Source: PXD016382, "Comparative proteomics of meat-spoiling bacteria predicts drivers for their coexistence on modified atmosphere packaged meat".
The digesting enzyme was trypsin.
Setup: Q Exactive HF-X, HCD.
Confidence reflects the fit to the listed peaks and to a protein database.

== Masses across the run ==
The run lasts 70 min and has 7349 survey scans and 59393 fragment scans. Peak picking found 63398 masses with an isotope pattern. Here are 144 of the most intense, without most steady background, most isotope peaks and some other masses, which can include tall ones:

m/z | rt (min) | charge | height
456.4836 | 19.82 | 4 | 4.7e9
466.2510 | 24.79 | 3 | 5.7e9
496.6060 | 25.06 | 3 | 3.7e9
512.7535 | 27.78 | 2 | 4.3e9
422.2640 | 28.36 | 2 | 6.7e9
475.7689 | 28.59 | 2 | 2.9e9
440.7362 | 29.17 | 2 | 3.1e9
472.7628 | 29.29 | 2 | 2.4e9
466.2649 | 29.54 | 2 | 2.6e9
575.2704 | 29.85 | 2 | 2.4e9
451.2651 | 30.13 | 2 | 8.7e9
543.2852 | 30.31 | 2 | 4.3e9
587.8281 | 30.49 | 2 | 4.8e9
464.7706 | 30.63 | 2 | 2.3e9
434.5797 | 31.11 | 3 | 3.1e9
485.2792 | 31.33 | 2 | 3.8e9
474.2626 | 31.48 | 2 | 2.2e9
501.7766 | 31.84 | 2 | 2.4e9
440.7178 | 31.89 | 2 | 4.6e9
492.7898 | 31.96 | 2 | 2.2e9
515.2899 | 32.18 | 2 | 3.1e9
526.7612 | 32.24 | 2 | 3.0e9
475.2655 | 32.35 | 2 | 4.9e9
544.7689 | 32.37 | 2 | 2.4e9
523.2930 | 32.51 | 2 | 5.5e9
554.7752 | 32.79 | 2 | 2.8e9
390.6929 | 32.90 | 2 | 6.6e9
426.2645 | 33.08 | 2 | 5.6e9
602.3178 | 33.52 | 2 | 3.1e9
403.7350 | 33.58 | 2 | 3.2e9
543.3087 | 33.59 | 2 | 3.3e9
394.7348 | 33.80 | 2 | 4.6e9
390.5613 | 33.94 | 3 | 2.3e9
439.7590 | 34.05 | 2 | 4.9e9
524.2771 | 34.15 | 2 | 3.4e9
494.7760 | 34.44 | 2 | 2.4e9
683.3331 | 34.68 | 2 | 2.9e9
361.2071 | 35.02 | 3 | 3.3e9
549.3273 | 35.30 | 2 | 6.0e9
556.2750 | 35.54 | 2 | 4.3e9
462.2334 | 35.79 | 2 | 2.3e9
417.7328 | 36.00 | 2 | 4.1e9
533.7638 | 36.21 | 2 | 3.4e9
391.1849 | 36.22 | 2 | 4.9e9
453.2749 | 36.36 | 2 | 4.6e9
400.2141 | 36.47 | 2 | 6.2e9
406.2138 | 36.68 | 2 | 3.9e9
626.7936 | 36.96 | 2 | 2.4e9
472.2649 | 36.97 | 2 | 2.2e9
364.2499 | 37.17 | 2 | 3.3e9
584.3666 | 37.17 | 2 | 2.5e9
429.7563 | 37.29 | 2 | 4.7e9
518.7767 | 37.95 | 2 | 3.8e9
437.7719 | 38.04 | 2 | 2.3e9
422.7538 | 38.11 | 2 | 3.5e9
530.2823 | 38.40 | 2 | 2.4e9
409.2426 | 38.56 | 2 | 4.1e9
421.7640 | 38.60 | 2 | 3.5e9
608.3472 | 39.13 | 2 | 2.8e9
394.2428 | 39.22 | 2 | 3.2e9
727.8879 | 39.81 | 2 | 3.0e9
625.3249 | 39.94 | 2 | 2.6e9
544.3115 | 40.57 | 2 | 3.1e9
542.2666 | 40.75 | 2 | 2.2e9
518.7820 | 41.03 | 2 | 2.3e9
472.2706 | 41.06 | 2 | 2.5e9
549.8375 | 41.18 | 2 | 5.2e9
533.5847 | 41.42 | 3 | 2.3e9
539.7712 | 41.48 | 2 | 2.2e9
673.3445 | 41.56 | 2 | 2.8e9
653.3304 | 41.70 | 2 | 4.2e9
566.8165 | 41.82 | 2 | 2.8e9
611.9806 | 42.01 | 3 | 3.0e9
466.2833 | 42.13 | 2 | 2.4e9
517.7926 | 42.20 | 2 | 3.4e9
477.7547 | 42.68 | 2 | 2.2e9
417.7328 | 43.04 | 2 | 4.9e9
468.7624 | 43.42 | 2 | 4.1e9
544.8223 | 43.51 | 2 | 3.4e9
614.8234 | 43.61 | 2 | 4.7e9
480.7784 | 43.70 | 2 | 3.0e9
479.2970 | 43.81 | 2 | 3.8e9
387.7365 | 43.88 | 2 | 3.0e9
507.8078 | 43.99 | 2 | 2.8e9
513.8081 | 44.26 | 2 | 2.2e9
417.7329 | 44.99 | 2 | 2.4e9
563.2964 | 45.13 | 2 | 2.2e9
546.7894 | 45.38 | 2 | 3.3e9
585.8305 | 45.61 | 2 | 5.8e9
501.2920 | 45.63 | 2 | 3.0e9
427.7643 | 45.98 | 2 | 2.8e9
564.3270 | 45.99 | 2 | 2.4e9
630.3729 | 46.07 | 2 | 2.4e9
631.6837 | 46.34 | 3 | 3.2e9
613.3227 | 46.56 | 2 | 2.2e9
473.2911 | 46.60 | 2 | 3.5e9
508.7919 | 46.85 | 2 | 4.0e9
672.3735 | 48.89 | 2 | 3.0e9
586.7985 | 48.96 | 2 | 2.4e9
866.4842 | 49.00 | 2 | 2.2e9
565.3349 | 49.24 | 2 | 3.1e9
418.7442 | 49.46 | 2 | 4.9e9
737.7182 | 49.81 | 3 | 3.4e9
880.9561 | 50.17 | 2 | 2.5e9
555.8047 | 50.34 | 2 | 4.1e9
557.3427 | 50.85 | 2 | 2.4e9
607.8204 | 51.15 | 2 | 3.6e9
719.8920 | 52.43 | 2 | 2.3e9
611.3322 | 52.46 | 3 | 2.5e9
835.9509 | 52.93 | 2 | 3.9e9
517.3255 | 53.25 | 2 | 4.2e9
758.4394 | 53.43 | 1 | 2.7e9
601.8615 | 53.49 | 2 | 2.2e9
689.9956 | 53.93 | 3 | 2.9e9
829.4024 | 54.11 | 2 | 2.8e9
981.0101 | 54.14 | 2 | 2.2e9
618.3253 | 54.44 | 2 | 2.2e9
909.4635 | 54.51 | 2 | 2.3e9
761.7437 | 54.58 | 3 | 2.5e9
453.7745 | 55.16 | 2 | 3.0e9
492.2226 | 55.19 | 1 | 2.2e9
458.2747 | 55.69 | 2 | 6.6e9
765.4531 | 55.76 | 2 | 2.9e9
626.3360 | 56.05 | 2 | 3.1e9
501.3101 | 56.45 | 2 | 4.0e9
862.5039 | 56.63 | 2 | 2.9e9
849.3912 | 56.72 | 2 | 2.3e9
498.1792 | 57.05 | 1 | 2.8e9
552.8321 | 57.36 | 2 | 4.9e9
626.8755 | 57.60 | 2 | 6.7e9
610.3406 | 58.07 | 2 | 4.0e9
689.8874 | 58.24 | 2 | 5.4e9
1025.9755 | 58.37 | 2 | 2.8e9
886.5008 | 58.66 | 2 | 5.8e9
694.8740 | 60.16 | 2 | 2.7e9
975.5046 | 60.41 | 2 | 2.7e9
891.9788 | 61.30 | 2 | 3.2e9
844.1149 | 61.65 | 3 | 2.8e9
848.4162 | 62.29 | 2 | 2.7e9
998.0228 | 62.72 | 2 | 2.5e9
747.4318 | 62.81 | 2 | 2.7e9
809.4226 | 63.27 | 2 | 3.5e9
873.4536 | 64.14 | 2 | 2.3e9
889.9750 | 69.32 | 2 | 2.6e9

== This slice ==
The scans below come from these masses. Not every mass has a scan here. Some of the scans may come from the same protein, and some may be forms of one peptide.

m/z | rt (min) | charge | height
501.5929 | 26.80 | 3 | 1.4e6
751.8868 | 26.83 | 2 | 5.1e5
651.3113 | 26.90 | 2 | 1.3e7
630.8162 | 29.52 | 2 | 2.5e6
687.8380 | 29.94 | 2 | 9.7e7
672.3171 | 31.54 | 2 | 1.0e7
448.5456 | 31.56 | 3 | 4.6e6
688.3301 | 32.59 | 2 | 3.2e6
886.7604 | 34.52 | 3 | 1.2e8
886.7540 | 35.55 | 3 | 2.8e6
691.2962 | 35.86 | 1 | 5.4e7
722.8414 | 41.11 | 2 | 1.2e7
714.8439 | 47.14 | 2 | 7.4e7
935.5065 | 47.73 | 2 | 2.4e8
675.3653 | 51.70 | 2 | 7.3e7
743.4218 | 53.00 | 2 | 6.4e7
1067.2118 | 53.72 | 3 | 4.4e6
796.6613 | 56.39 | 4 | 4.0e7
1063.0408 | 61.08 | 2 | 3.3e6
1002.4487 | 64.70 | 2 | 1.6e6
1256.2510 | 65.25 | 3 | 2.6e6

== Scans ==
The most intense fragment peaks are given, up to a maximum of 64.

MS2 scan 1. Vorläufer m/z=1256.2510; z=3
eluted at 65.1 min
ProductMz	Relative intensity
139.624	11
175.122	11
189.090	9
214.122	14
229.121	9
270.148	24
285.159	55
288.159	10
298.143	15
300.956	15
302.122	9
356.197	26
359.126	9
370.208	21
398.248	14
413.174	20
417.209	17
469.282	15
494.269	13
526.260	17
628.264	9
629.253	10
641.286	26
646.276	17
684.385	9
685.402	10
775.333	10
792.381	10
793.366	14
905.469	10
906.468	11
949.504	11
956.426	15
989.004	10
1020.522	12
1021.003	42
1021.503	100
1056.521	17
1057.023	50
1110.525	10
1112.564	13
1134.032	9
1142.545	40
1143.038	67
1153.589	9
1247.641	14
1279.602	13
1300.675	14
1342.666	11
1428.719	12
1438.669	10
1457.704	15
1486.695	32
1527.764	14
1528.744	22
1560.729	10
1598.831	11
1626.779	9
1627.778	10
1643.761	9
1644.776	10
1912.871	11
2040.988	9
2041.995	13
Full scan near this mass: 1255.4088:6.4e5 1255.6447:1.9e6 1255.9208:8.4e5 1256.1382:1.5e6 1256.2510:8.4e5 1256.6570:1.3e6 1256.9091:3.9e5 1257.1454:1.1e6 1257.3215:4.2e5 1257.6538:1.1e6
Fragment matches: 175.122 = y1, 189.090 = b2, 270.148 = b3-H2O, 288.159 = b3, 417.209 = b4, 628.264 = b6-H2O, 629.253 = b6-NH3, 646.276 = b6, 775.333 = b7-H2O, 905.469 = y7-NH3, 906.468 = y7-NH3 M+1, 956.426 = y15(2+), 1486.695 = y25(2+)
Top candidate: TSVENDFPGYVLVEMATPHDYNM(ox)TDEAWYVVR isolated at M+2 (low) / TSVENDFPGYVLVEMATPHDYN(deam)M(ox)TDEAWYVVR isolated at M+1 (very low)

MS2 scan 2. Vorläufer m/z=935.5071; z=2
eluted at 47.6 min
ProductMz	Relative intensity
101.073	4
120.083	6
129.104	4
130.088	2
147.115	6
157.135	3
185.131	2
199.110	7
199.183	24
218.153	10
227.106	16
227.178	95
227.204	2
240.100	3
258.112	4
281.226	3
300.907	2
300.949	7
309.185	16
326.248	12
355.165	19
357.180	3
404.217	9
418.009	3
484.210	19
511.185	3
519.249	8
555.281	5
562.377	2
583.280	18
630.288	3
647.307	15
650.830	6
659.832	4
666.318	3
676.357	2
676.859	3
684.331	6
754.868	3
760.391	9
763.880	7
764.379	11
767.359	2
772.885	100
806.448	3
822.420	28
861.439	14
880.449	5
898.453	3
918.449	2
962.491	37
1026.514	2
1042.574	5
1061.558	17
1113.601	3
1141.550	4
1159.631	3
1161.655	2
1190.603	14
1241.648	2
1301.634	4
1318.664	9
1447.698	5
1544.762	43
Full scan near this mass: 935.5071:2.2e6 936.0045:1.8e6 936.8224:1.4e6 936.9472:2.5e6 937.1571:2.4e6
Fragment matches: 101.073 = imm(Q), 129.104 = y1-H2O, 130.088 = y1-NH3, 147.115 = y1, 199.110 = internal-PE-CO, 199.183 = a2, 218.153 = y2, 227.106 = internal-PE, 227.178 = b2, 240.100 = internal-EQ-H2O, 258.112 = internal-EQ, 326.248 = b3, 355.165 = internal-PEQ, 357.180 = internal-QEV, 404.217 = y4, 484.210 = internal-PEQE, 519.249 = y5, 583.280 = internal-PEQEV, 647.307 = y6, 650.830 = y12-H2O(2+), 659.832 = y12(2+), 684.331 = internal-PEQEVT, 760.391 = y7, 763.880 = y14-H2O(2+), 764.379 = y14-NH3(2+), 772.885 = y14(2+), 822.420 = y15(2+), 861.439 = y8, 962.491 = y9, 1061.558 = y10, 1190.603 = y11, 1301.634 = y12-NH3, 1318.664 = y12, 1447.698 = y13, 1544.762 = y14
Top candidate: ILVPEQEVTTIQDGEAK (very high)

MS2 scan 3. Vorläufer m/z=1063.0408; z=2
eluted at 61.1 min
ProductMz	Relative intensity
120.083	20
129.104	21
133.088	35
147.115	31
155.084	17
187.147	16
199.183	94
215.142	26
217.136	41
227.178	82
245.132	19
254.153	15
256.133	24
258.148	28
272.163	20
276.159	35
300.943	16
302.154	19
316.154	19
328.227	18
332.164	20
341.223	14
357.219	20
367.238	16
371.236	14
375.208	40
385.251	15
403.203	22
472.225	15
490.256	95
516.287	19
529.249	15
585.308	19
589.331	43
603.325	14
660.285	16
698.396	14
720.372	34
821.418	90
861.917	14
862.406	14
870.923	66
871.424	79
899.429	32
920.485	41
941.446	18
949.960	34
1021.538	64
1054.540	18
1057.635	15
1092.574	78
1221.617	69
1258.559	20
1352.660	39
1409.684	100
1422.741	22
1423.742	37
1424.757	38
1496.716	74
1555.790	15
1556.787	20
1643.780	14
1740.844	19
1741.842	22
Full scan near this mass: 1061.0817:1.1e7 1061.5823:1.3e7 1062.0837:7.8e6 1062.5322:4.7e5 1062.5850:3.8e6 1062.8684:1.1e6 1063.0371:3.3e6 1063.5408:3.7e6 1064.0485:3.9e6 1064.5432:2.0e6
Fragment matches: 120.083 = imm(F), 129.104 = y1-H2O, 147.115 = y1, 155.084 = internal-GP, 187.147 = internal-IT-CO, 199.183 = a2, 215.142 = internal-IT, 217.136 = internal-PF-CO, 227.178 = b2, 245.132 = internal-PF, 254.153 = internal-ITG-H2O, 256.133 = internal-TGP, 258.148 = y2-H2O, 272.163 = internal-ITG, 276.159 = y2, 302.154 = internal-GPF, 328.227 = b3, 332.164 = internal-PFS, 357.219 = y3-H2O, 367.238 = b4-H2O, 385.251 = b4, 403.203 = internal-TGPF, 490.256 = y4, 589.331 = y5, 698.396 = b7-H2O, 720.372 = y6, 821.418 = y7, 861.917 = y16-H2O(2+), 862.406 = y16-NH3(2+), 870.923 = y16(2+), 871.424 = y16(2+) M+1, 899.429 = y17(2+), 920.485 = y8, 941.446 = y18-NH3(2+), 949.960 = y18(2+), 1021.538 = y9, 1054.540 = parent-NH3(2+), 1092.574 = y10, 1221.617 = y11, 1352.660 = y12, 1409.684 = y13, 1496.716 = y14, 1643.780 = y15, 1740.844 = y16, 1741.842 = y16 M+1
Top candidate: IITGPFSGMEATVTMVDVEK (very high)

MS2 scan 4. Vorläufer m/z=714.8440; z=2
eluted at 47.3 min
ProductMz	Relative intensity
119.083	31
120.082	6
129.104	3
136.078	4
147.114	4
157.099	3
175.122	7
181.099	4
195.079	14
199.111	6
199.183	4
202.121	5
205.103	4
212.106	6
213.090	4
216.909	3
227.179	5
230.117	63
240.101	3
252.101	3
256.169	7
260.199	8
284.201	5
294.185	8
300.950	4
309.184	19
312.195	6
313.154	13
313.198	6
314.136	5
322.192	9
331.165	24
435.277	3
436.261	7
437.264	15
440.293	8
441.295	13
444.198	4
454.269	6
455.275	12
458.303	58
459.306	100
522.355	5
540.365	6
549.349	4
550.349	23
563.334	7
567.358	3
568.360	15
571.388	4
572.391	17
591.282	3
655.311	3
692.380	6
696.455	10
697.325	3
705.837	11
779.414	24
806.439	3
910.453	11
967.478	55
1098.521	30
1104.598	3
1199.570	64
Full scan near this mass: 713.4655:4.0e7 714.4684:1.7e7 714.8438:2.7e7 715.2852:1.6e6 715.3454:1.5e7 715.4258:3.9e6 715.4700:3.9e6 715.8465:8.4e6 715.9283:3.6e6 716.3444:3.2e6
Fragment matches: 120.082 = imm(F), 175.122 = y1, 202.121 = a2, 212.106 = b2-H2O, 213.090 = b2-NH3, 230.117 = b2, 313.154 = b3-H2O, 314.136 = b3-NH3, 322.192 = y2, 331.165 = b3, 435.277 = y3, 444.198 = b4-H2O, 563.334 = y4, 591.282 = y10-H2O(2+), 655.311 = y11-H2O(2+), 692.380 = y5, 705.837 = parent-H2O(2+), 779.414 = y6, 910.453 = y7, 967.478 = y8, 1098.521 = y9, 1199.570 = y10
Top candidate: TQTMGMSEQIFR (very high)

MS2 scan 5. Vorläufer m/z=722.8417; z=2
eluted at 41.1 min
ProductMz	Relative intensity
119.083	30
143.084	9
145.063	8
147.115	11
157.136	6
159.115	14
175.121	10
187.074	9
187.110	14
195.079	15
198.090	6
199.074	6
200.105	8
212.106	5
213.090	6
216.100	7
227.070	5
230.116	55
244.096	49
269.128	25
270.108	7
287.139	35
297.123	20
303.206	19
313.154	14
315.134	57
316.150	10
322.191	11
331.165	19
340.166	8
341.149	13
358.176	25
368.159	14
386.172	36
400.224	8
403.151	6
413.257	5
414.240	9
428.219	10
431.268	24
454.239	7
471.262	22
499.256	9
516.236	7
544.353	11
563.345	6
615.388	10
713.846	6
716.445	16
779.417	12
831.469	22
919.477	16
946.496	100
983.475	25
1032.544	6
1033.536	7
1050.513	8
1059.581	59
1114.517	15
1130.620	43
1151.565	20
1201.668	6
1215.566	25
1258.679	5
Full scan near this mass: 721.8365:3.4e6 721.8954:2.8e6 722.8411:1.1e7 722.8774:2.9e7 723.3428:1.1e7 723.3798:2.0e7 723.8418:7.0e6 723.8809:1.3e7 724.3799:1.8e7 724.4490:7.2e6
Relative to scan 4, this peptide measures about 16.00 Da heavier. Shared peaks include scan 4's b2, b3, y1, y2 and y6. Moved by the same mass: that scan's y8 to 983.475, y9 to 1114.517, y10 to 1215.566.
Fragment matches: 175.121 = y1, 212.106 = b2-H2O, 213.090 = b2-NH3, 230.116 = b2, 313.154 = b3-H2O, 322.191 = y2, 331.165 = b3, 779.417 = y6, 919.477 = y8-CH4SO, 983.475 = y8, 1050.513 = y9-CH4SO, 1114.517 = y9, 1151.565 = y10-CH4SO, 1215.566 = y10
Top candidate: TQTMGM(ox)SEQIFR (very high)

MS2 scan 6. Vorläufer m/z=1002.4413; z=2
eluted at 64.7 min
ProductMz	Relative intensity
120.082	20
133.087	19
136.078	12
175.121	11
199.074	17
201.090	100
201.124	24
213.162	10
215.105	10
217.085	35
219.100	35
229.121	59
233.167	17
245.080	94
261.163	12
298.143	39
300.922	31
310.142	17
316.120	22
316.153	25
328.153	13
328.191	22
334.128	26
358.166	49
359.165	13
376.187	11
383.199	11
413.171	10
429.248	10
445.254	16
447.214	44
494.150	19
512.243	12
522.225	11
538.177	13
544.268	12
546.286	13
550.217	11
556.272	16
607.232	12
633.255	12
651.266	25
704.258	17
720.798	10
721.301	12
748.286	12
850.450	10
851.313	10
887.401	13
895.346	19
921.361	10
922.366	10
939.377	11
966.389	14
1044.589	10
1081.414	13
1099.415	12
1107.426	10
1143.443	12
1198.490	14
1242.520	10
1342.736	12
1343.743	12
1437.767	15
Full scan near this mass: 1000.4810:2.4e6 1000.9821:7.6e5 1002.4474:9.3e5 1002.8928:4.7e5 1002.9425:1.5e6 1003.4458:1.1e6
Fragment matches: 120.082 = imm(F), 201.090 = y2-H2O, 219.100 = y2, 298.143 = internal-VDT-H2O, 310.142 = b3-H2O, 316.120 = y3-H2O, 316.153 = internal-VDT, 328.153 = b3, 328.191 = internal-VLD, 334.128 = y3, 358.166 = internal-LDE, 447.214 = y4, 546.286 = y5, 939.377 = b8-H2O, 1143.443 = b10, 1242.520 = b11
Top candidate: ETPTELDFADVDTVLDEA with an aluminium ion in place of three protons (+23.958 Da) (unlocalised) (low)

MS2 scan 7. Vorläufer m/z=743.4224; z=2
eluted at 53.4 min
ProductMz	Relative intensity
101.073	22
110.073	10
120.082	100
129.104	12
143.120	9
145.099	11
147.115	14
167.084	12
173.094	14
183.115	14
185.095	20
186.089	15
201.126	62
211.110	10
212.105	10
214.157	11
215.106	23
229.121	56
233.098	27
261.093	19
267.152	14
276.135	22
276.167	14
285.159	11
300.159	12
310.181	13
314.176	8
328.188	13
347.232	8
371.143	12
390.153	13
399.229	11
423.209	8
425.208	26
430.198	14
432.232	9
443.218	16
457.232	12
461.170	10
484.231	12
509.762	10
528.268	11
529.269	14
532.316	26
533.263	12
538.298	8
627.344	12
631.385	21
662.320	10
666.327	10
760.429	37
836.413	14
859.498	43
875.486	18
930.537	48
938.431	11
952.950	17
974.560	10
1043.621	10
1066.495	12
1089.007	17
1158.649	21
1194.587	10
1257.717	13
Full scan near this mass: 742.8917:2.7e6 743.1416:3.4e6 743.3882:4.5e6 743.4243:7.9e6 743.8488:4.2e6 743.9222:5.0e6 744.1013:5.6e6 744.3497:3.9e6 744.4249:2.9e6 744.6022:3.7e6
Fragment matches: 101.073 = imm(Q), 129.104 = y1-H2O, 147.115 = y1, 186.089 = internal-GQ, 201.126 = a2, 211.110 = b2-H2O, 215.106 = internal-VD, 229.121 = b2, 285.159 = internal-VGQ, 300.159 = internal-DLA, 310.181 = b3-H2O, 314.176 = internal-VVD, 328.188 = b3, 347.232 = y3, 399.229 = internal-VDLA, 425.208 = b4-H2O, 443.218 = b4, 532.316 = y5, 538.298 = b5-H2O, 627.344 = b6, 631.385 = y6, 760.429 = y7, 859.498 = y8, 930.537 = y9, 1043.621 = y10, 1158.649 = y11, 1257.717 = y12
Top candidate: EVVDLAVEVGQTVK (very high)
Likely co-fragmented peptide: ATGGVHNAQVTAVNAAAFDQAVSSLRPMGK, 4+, precursor 742.89. Ions: 173.094 = b2, 432.232 = y4, 836.413 = b9, 875.486 = y8, 974.560 = y9

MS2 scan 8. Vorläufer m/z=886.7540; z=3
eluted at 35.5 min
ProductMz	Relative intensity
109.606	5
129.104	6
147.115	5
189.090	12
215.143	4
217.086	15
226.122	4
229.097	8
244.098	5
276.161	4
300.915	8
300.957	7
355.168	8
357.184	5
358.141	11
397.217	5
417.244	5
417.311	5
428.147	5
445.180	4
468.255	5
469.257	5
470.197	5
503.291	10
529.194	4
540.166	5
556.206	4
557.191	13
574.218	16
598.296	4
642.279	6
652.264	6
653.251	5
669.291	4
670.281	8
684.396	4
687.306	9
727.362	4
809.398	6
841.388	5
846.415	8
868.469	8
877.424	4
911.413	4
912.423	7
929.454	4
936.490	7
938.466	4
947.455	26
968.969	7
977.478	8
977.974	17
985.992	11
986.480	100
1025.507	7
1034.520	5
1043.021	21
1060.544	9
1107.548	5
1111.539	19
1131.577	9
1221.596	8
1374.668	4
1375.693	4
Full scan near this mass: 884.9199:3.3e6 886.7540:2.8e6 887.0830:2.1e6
Fragment matches: 129.104 = y1-H2O, 147.115 = y1, 189.090 = a2, 215.143 = internal-IT, 217.086 = b2, 226.122 = internal-PQ, 229.097 = internal-NN, 244.098 = internal-EN, 276.161 = y2, 355.168 = internal-PQE, 357.184 = internal-NEL, 358.141 = internal-ENN, 428.147 = b4-NH3, 445.180 = b4, 468.255 = internal-ELPQ, 470.197 = internal-PQEN(deam), 503.291 = y4, 556.206 = b5-H2O, 557.191 = b5-NH3, 574.218 = b5, 598.296 = internal-PQEN(deam)K, 669.291 = b6-H2O, 670.281 = b6-NH3, 687.306 = b6, 809.398 = y14(2+), 846.415 = y7, 912.423 = b8, 929.454 = y8-H2O, 947.455 = y8, 977.478 = y17-H2O(2+), 977.974 = y17-NH3(2+), 986.480 = y17(2+), 1034.520 = y18-NH3(2+), 1043.021 = y18(2+), 1060.544 = y9, 1107.548 = y19(2+), 1131.577 = y10, 1221.596 = y21(2+), 1374.668 = y12
Top candidate: SENNELPQEN(deam)KNEAITNNDNIEK (high) / SENNELPQENKN(deam)EAITNNDNIEK (very low)

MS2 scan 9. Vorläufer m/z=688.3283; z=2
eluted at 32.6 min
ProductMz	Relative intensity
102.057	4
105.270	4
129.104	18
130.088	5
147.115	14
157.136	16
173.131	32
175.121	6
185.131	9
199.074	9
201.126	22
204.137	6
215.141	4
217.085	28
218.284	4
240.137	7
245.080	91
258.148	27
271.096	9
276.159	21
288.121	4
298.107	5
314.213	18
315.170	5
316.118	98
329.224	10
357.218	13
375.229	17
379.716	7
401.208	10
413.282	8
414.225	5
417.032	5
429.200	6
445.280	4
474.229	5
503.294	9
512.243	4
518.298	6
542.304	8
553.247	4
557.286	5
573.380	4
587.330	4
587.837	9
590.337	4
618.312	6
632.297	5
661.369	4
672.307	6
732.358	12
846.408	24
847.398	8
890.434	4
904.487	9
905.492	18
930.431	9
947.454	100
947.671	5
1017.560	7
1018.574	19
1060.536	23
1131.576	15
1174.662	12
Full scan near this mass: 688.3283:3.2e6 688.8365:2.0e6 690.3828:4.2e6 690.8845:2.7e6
Relative to scan 8, this peptide measures about 1282.60 Da lighter. Recurring here: scan 8's y1, y2, y4, y7, y8, y9 and y10.
Fragment matches: 102.057 = imm(E), 129.104 = y1-H2O, 130.088 = y1-NH3, 147.115 = y1, 157.136 = internal-AI-CO, 185.131 = internal-AI, 215.141 = internal-IT, 217.085 = a2, 245.080 = b2, 258.148 = y2-H2O, 276.159 = y2, 288.121 = a3, 298.107 = b3-H2O, 316.118 = b3, 401.208 = a4, 429.200 = b4, 474.229 = y8(2+), 503.294 = y4, 512.243 = b5-H2O, 557.286 = y10-H2O(2+), 618.312 = y5, 732.358 = y6, 846.408 = y7, 930.431 = y8-NH3, 947.454 = y8, 1060.536 = y9, 1131.576 = y10
Top candidate: N(deam)EAITNNDNIEK (very high)

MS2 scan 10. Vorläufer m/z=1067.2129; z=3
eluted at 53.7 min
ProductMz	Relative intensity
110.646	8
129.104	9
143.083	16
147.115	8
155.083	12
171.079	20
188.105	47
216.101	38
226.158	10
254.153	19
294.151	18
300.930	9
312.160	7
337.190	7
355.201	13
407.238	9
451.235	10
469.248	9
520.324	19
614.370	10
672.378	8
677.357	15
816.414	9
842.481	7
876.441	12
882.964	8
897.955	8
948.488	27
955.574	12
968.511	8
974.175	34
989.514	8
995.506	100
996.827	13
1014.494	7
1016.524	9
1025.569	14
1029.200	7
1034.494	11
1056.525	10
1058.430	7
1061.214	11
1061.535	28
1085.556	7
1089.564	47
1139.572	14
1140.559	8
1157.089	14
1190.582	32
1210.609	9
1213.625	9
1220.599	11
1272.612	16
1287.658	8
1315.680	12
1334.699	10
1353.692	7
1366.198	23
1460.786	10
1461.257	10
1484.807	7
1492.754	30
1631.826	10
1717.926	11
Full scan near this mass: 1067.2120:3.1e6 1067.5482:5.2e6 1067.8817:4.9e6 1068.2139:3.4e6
Fragment matches: 129.104 = y1-H2O, 147.115 = y1, 188.105 = a2, 216.101 = b2, 254.153 = internal-PGV, 294.151 = y2, 355.201 = internal-TPGV, 407.238 = y3, 451.235 = b5-H2O, 469.248 = b5, 520.324 = y4, 816.414 = y14(2+), 1014.494 = b11-NH3, 1016.524 = y19(2+), 1025.569 = y9-CH4SO, 1029.200 = y30(3+), 1061.214 = parent-H2O(3+), 1061.535 = parent-NH3(3+), 1089.564 = y9, 1157.089 = y22(2+), 1213.625 = y23(2+), 1220.599 = y10, 1315.680 = y11-H2O, 1366.198 = y26(2+), 1492.754 = y29(2+), 1631.826 = y14
Top candidate: NTPGVTGFLGSHGAGSKPNSLMPEEVDLLM(ox)K (high)

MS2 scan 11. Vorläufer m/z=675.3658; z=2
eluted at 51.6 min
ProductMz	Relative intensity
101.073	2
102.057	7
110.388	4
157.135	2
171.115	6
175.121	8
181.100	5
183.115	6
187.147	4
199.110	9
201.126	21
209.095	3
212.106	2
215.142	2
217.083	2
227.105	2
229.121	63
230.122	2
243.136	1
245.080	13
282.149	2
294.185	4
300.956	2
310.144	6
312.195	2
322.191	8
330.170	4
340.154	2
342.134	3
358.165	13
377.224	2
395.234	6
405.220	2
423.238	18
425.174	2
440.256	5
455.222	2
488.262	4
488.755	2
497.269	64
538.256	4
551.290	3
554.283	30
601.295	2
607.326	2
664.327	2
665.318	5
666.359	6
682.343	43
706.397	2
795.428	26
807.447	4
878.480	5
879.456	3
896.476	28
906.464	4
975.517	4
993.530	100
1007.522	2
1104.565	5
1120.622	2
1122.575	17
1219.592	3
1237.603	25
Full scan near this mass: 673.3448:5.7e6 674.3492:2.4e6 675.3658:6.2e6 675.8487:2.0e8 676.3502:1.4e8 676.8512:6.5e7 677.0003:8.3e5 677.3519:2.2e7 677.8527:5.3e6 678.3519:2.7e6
Fragment matches: 101.073 = a1, 102.057 = imm(E), 175.121 = y1, 212.106 = b2-H2O, 455.222 = b4-NH3, 607.326 = y5, 666.359 = parent-H2O(2+), 706.397 = y6, 807.447 = y7, 878.480 = y8, 1007.522 = y9, 1120.622 = y10
Top candidate: QTLEATVEVFGR (high)
Likely co-fragmented peptide: IDEPTLQMTFR, 2+, precursor 675.85. Ions: 229.121 = b2, 322.191 = y2, 358.165 = b3, 423.238 = y3, 554.283 = y4, 682.343 = y5, 795.428 = y6, 896.476 = y7, 993.530 = y8, 1122.575 = y9, 1237.603 = y10

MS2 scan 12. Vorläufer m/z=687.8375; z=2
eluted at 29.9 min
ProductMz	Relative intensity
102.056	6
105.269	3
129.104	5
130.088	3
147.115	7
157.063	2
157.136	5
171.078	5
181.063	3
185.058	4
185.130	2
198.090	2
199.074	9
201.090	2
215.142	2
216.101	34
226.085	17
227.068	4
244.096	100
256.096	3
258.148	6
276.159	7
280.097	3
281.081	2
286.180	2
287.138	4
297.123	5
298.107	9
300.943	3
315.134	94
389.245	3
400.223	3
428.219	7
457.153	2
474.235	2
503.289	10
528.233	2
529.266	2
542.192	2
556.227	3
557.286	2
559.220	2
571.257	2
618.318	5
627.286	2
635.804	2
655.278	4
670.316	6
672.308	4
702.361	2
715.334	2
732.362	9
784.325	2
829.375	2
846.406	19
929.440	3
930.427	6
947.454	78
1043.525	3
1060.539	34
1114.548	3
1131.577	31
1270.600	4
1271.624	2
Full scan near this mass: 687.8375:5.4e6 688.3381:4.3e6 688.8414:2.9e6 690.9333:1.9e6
Against scan 9, the neutral mass is about 0.98 Da lighter. The peaks in common include that scan's y4, y5, y6, y7, y8, y8(2+), y9 and y10. Moved by the same mass: scan 9's b2 to 244.096, b3 to 315.134, b4 to 428.219.
Fragment matches: 102.056 = imm(E), 129.104 = y1-H2O, 130.088 = y1-NH3, 147.115 = y1, 157.136 = internal-AI-CO, 185.130 = internal-AI, 201.090 = internal-EA, 215.142 = internal-IT, 216.101 = a2, 226.085 = b2-H2O, 227.068 = b2-NH3, 244.096 = b2, 258.148 = y2-H2O, 276.159 = y2, 286.180 = internal-AIT, 287.138 = a3, 297.123 = b3-H2O, 298.107 = b3-NH3, 315.134 = b3, 389.245 = y3, 400.223 = a4, 428.219 = b4, 474.235 = y8(2+), 503.289 = y4, 529.266 = b5, 557.286 = y10-H2O(2+), 618.318 = y5, 715.334 = y6-NH3, 732.362 = y6, 829.375 = y7-NH3, 846.406 = y7, 929.440 = y8-H2O, 930.427 = y8-NH3, 947.454 = y8, 1060.539 = y9, 1114.548 = y10-NH3, 1131.577 = y10
Top candidate: NEAITNNDNIEK (very high)

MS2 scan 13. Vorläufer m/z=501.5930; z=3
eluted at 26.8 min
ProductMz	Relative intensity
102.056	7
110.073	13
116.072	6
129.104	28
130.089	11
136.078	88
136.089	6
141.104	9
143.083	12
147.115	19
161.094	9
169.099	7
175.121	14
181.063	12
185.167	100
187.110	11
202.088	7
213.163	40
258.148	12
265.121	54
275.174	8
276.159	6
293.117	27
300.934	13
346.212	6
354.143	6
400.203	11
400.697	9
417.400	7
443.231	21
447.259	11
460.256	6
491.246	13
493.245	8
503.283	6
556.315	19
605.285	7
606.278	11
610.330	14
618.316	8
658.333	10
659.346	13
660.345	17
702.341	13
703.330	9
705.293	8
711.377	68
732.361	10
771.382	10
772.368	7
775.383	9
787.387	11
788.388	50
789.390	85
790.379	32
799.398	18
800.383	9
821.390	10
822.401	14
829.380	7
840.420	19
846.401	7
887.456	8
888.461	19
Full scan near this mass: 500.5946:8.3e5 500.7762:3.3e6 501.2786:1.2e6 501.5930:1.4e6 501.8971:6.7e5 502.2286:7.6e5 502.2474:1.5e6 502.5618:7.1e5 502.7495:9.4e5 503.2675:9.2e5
Relative to scan 12, this peptide measures about 128.10 Da heavier. The peaks in common include that scan's y1, y2, y4, y5, y6 and y7. Moved by the same mass: that scan's b3 to 443.231 (b4 here), b4 to 556.315 (b5 here).
Fragment matches: 102.056 = imm(E), 129.104 = y1-H2O, 130.089 = y1-NH3, 147.115 = y1, 258.148 = y2-H2O, 276.159 = y2, 443.231 = b4, 503.283 = y4, 556.315 = b5, 618.316 = y5, 732.361 = y6, 829.380 = y7-NH3, 846.401 = y7
Top candidate: KNEAITNNDNIEK (high)

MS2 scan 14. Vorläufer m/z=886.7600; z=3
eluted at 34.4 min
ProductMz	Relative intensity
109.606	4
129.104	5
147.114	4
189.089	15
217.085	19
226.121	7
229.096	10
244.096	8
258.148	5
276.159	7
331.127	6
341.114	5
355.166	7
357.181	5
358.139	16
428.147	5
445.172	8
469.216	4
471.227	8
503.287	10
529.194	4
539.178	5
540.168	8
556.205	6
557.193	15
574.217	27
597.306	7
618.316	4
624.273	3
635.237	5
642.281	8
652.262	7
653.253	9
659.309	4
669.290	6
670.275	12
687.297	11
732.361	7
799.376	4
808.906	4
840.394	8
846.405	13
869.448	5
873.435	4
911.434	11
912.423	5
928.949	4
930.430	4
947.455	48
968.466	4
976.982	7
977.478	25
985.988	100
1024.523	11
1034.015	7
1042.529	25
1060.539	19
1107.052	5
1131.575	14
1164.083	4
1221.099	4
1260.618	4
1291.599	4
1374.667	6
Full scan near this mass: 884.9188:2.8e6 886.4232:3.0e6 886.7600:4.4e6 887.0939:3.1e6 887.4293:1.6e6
Fragment matches: 129.104 = y1-H2O, 147.114 = y1, 189.089 = a2, 217.085 = b2, 226.121 = internal-PQ, 229.096 = internal-NN, 244.096 = internal-EN, 258.148 = y2-H2O, 276.159 = y2, 331.127 = b3, 355.166 = internal-PQE, 357.181 = internal-NEL, 358.139 = internal-ENN, 428.147 = b4-NH3, 445.172 = b4, 471.227 = internal-NNEL, 503.287 = y4, 556.205 = b5-H2O, 557.193 = b5-NH3, 574.217 = b5, 597.306 = internal-PQENK, 618.316 = y5, 659.309 = a6, 669.290 = b6-H2O, 670.275 = b6-NH3, 687.297 = b6, 732.361 = y6, 808.906 = y14(2+), 846.405 = y7, 873.435 = y15(2+), 912.423 = b8, 928.949 = y16-NH3(2+), 930.430 = y8-NH3, 947.455 = y8, 976.982 = y17-H2O(2+), 977.478 = y17-NH3(2+), 985.988 = y17(2+), 1034.015 = y18-NH3(2+), 1042.529 = y18(2+), 1060.539 = y9, 1107.052 = y19(2+), 1131.575 = y10, 1164.083 = y20(2+), 1221.099 = y21(2+), 1260.618 = y11, 1374.667 = y12
Top candidate: SENNELPQENKNEAITNNDNIEK isolated at M+1 (very high)

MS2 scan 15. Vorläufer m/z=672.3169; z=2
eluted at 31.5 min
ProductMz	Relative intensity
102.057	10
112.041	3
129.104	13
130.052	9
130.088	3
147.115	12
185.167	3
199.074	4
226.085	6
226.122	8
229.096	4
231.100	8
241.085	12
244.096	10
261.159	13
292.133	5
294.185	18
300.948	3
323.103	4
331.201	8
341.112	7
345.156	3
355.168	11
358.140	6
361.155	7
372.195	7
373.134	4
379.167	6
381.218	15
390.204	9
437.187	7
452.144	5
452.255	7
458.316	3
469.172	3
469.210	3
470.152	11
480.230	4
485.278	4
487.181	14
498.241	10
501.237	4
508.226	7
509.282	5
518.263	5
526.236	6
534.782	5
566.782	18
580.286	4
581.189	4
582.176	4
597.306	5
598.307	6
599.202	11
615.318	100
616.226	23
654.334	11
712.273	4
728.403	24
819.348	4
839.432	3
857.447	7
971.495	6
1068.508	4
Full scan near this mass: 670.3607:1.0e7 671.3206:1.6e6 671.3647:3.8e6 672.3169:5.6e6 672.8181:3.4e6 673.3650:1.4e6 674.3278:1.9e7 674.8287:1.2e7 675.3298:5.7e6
Fragment matches: 102.057 = a1, 129.104 = y1-H2O, 130.052 = b1, 130.088 = y1-NH3, 147.115 = y1, 226.085 = internal-EN-H2O, 226.122 = internal-PQ, 229.096 = internal-NN, 231.100 = a2, 241.085 = b2-H2O, 244.096 = internal-EN, 261.159 = y2, 355.168 = internal-PQE, 358.140 = internal-ENN, 372.195 = y3-H2O, 390.204 = y3, 469.172 = b4-H2O, 469.210 = internal-PQEN, 487.181 = b4, 501.237 = y4-NH3, 518.263 = y4, 597.306 = y5-H2O, 599.202 = b5-NH3, 615.318 = y5, 616.226 = b5, 728.403 = y6, 839.432 = y7-H2O, 857.447 = y7, 971.495 = y8, 1068.508 = y9-NH3
Top candidate: (ac)-SENNELPQENK (very high)

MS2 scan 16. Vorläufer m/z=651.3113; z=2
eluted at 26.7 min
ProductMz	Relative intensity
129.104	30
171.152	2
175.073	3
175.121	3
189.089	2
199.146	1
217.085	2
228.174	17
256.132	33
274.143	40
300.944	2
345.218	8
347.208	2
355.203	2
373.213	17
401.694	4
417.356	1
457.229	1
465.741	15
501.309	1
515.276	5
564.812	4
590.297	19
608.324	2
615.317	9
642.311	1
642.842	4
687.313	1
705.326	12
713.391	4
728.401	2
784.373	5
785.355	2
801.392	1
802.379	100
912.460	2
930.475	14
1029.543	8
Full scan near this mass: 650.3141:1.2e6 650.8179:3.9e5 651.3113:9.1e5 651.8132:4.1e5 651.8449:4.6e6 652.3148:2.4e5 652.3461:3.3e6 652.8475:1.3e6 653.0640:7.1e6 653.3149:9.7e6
Fragment matches: 189.089 = a2, 217.085 = b2, 615.317 = y5, 728.401 = y6
Top candidate: SENNELPQENK (high)

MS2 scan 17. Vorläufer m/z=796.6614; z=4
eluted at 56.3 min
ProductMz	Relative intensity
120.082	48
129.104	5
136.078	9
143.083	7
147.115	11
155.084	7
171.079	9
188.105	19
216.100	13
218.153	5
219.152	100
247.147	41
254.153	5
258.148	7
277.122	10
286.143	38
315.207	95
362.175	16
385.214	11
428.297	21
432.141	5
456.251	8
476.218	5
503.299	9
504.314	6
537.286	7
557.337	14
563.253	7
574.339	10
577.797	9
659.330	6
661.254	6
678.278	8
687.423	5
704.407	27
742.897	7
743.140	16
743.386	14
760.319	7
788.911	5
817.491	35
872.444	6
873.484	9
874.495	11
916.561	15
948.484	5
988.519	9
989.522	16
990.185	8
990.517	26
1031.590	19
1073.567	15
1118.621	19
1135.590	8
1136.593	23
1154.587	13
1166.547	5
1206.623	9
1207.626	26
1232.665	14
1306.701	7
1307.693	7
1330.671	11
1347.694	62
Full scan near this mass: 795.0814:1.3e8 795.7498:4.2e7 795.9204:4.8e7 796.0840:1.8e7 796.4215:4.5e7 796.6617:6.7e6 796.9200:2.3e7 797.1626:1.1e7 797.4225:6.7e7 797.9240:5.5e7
Against scan 10, the neutral mass is about 16.00 Da lighter. Recurring here: that scan's b2 and y1. Moved by the same mass: that scan's y4 to 504.314, y9 to 1073.567.
Fragment matches: 120.082 = imm(F), 129.104 = y1-H2O, 147.115 = y1, 188.105 = a2, 216.100 = b2, 504.314 = y4, 537.286 = y9(2+), 659.330 = y11(2+), 872.444 = y15(2+), 990.185 = y29(3+), 990.517 = b21(2+), 1073.567 = y9, 1307.693 = y25(2+)
Top candidate: NTPGVTGFLGSHGAGSKPNSLMPEEVDLLMK (low)
Likely co-fragmented peptide: DGIVAFDGEIASLQR, 2+, precursor 795.92. Ions: 286.143 = b3, 385.214 = b4, 456.251 = b5, 503.299 = y4, 574.339 = y5, 687.423 = y6, 873.484 = y8, 988.519 = y9, 1135.590 = y10, 1206.623 = y11

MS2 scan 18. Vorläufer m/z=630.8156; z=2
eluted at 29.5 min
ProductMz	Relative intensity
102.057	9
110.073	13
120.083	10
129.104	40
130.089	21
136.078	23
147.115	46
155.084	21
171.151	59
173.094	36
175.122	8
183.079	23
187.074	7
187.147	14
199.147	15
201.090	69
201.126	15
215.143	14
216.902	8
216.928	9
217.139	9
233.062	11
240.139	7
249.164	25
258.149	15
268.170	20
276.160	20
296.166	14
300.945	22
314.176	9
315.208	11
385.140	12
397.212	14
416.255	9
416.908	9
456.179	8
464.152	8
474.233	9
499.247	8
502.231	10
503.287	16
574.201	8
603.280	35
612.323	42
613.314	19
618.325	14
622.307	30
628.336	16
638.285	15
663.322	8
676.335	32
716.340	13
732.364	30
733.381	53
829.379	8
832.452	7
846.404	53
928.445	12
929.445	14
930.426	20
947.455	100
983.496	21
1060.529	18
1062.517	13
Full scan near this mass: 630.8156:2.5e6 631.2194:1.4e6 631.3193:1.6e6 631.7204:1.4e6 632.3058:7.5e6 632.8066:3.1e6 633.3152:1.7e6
Against scan 12, the neutral mass is about 114.04 Da lighter. The peaks in common include scan 12's y2, y4, y5, y6, y7, y8, y8(2+) and y9. Moved by the same mass: scan 12's b3 to 201.090 (b2 here), b4 to 314.176 (b3 here).
Fragment matches: 102.057 = a1, 129.104 = y1-H2O, 130.089 = y1-NH3, 147.115 = y1, 173.094 = a2, 183.079 = b2-H2O, 187.147 = internal-IT-CO, 201.090 = b2, 215.143 = internal-IT, 258.149 = y2-H2O, 276.160 = y2, 296.166 = b3-H2O, 314.176 = b3, 397.212 = b4-H2O, 474.233 = y8(2+), 503.287 = y4, 618.325 = y5, 622.307 = parent-NH3(2+), 732.364 = y6, 829.379 = y7-NH3, 846.404 = y7, 929.445 = y8-H2O, 930.426 = y8-NH3, 947.455 = y8, 1060.529 = y9
Top candidate: EAITNNDNIEK (very high)

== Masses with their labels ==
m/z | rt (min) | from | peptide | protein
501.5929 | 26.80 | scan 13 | KNEAITNNDNIEK | nusG
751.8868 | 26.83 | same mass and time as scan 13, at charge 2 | KNEAITNNDNIEK | nusG
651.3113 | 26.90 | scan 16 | SENNELPQENK | nusG
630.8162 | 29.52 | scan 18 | EAITNNDNIEK | nusG
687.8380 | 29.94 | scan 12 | NEAITNNDNIEK | nusG
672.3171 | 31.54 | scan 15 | (ac)-SENNELPQENK | nusG
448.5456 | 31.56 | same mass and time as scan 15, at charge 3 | (ac)-SENNELPQENK | nusG
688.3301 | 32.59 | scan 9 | N(deam)EAITNNDNIEK | nusG
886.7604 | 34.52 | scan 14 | SENNELPQENKNEAITNNDNIEK isolated at M+1 | nusG
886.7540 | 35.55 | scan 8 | SENNELPQEN(deam)KNEAITNNDNIEK (site uncertain) | nusG
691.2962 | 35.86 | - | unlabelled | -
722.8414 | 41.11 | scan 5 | TQTMGM(ox)SEQIFR | nusG
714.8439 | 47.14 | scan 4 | TQTMGMSEQIFR | nusG
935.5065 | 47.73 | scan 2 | ILVPEQEVTTIQDGEAK | nusG
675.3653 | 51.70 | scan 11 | QTLEATVEVFGR | nusG
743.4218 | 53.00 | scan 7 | EVVDLAVEVGQTVK | nusG
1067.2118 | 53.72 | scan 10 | NTPGVTGFLGSHGAGSKPNSLMPEEVDLLM(ox)K | nusG
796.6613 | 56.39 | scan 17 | NTPGVTGFLGSHGAGSKPNSLMPEEVDLLMK (uncertain) | nusG, if the peptide is right
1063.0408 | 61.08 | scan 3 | IITGPFSGMEATVTMVDVEK | nusG
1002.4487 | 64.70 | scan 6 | ETPTELDFADVDTVLDEA, carrying an aluminium ion in place of three protons (+23.958 Da) at an undetermined site (only a guess) | nusG, if the peptide is right
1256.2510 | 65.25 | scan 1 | TSVENDFPGYVLVEMATPHDYNM(ox)TDEAWYVVR isolated at M+2 (only a guess) | nusG, if the peptide is right

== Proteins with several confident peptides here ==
- Scans 2, 3, 4, 5, 7, 8, 9, 10, 11, 12, 13, 14, 15, 16 and 18: 11 peptides of Transcription termination/antitermination protein NusG (nusG, A0A9Q3XSH6). These scans cover residues 2-24, 47-75, 108-138 and 146-191 of its 209 residues. Scans 1, 6 and 17 may belong here too.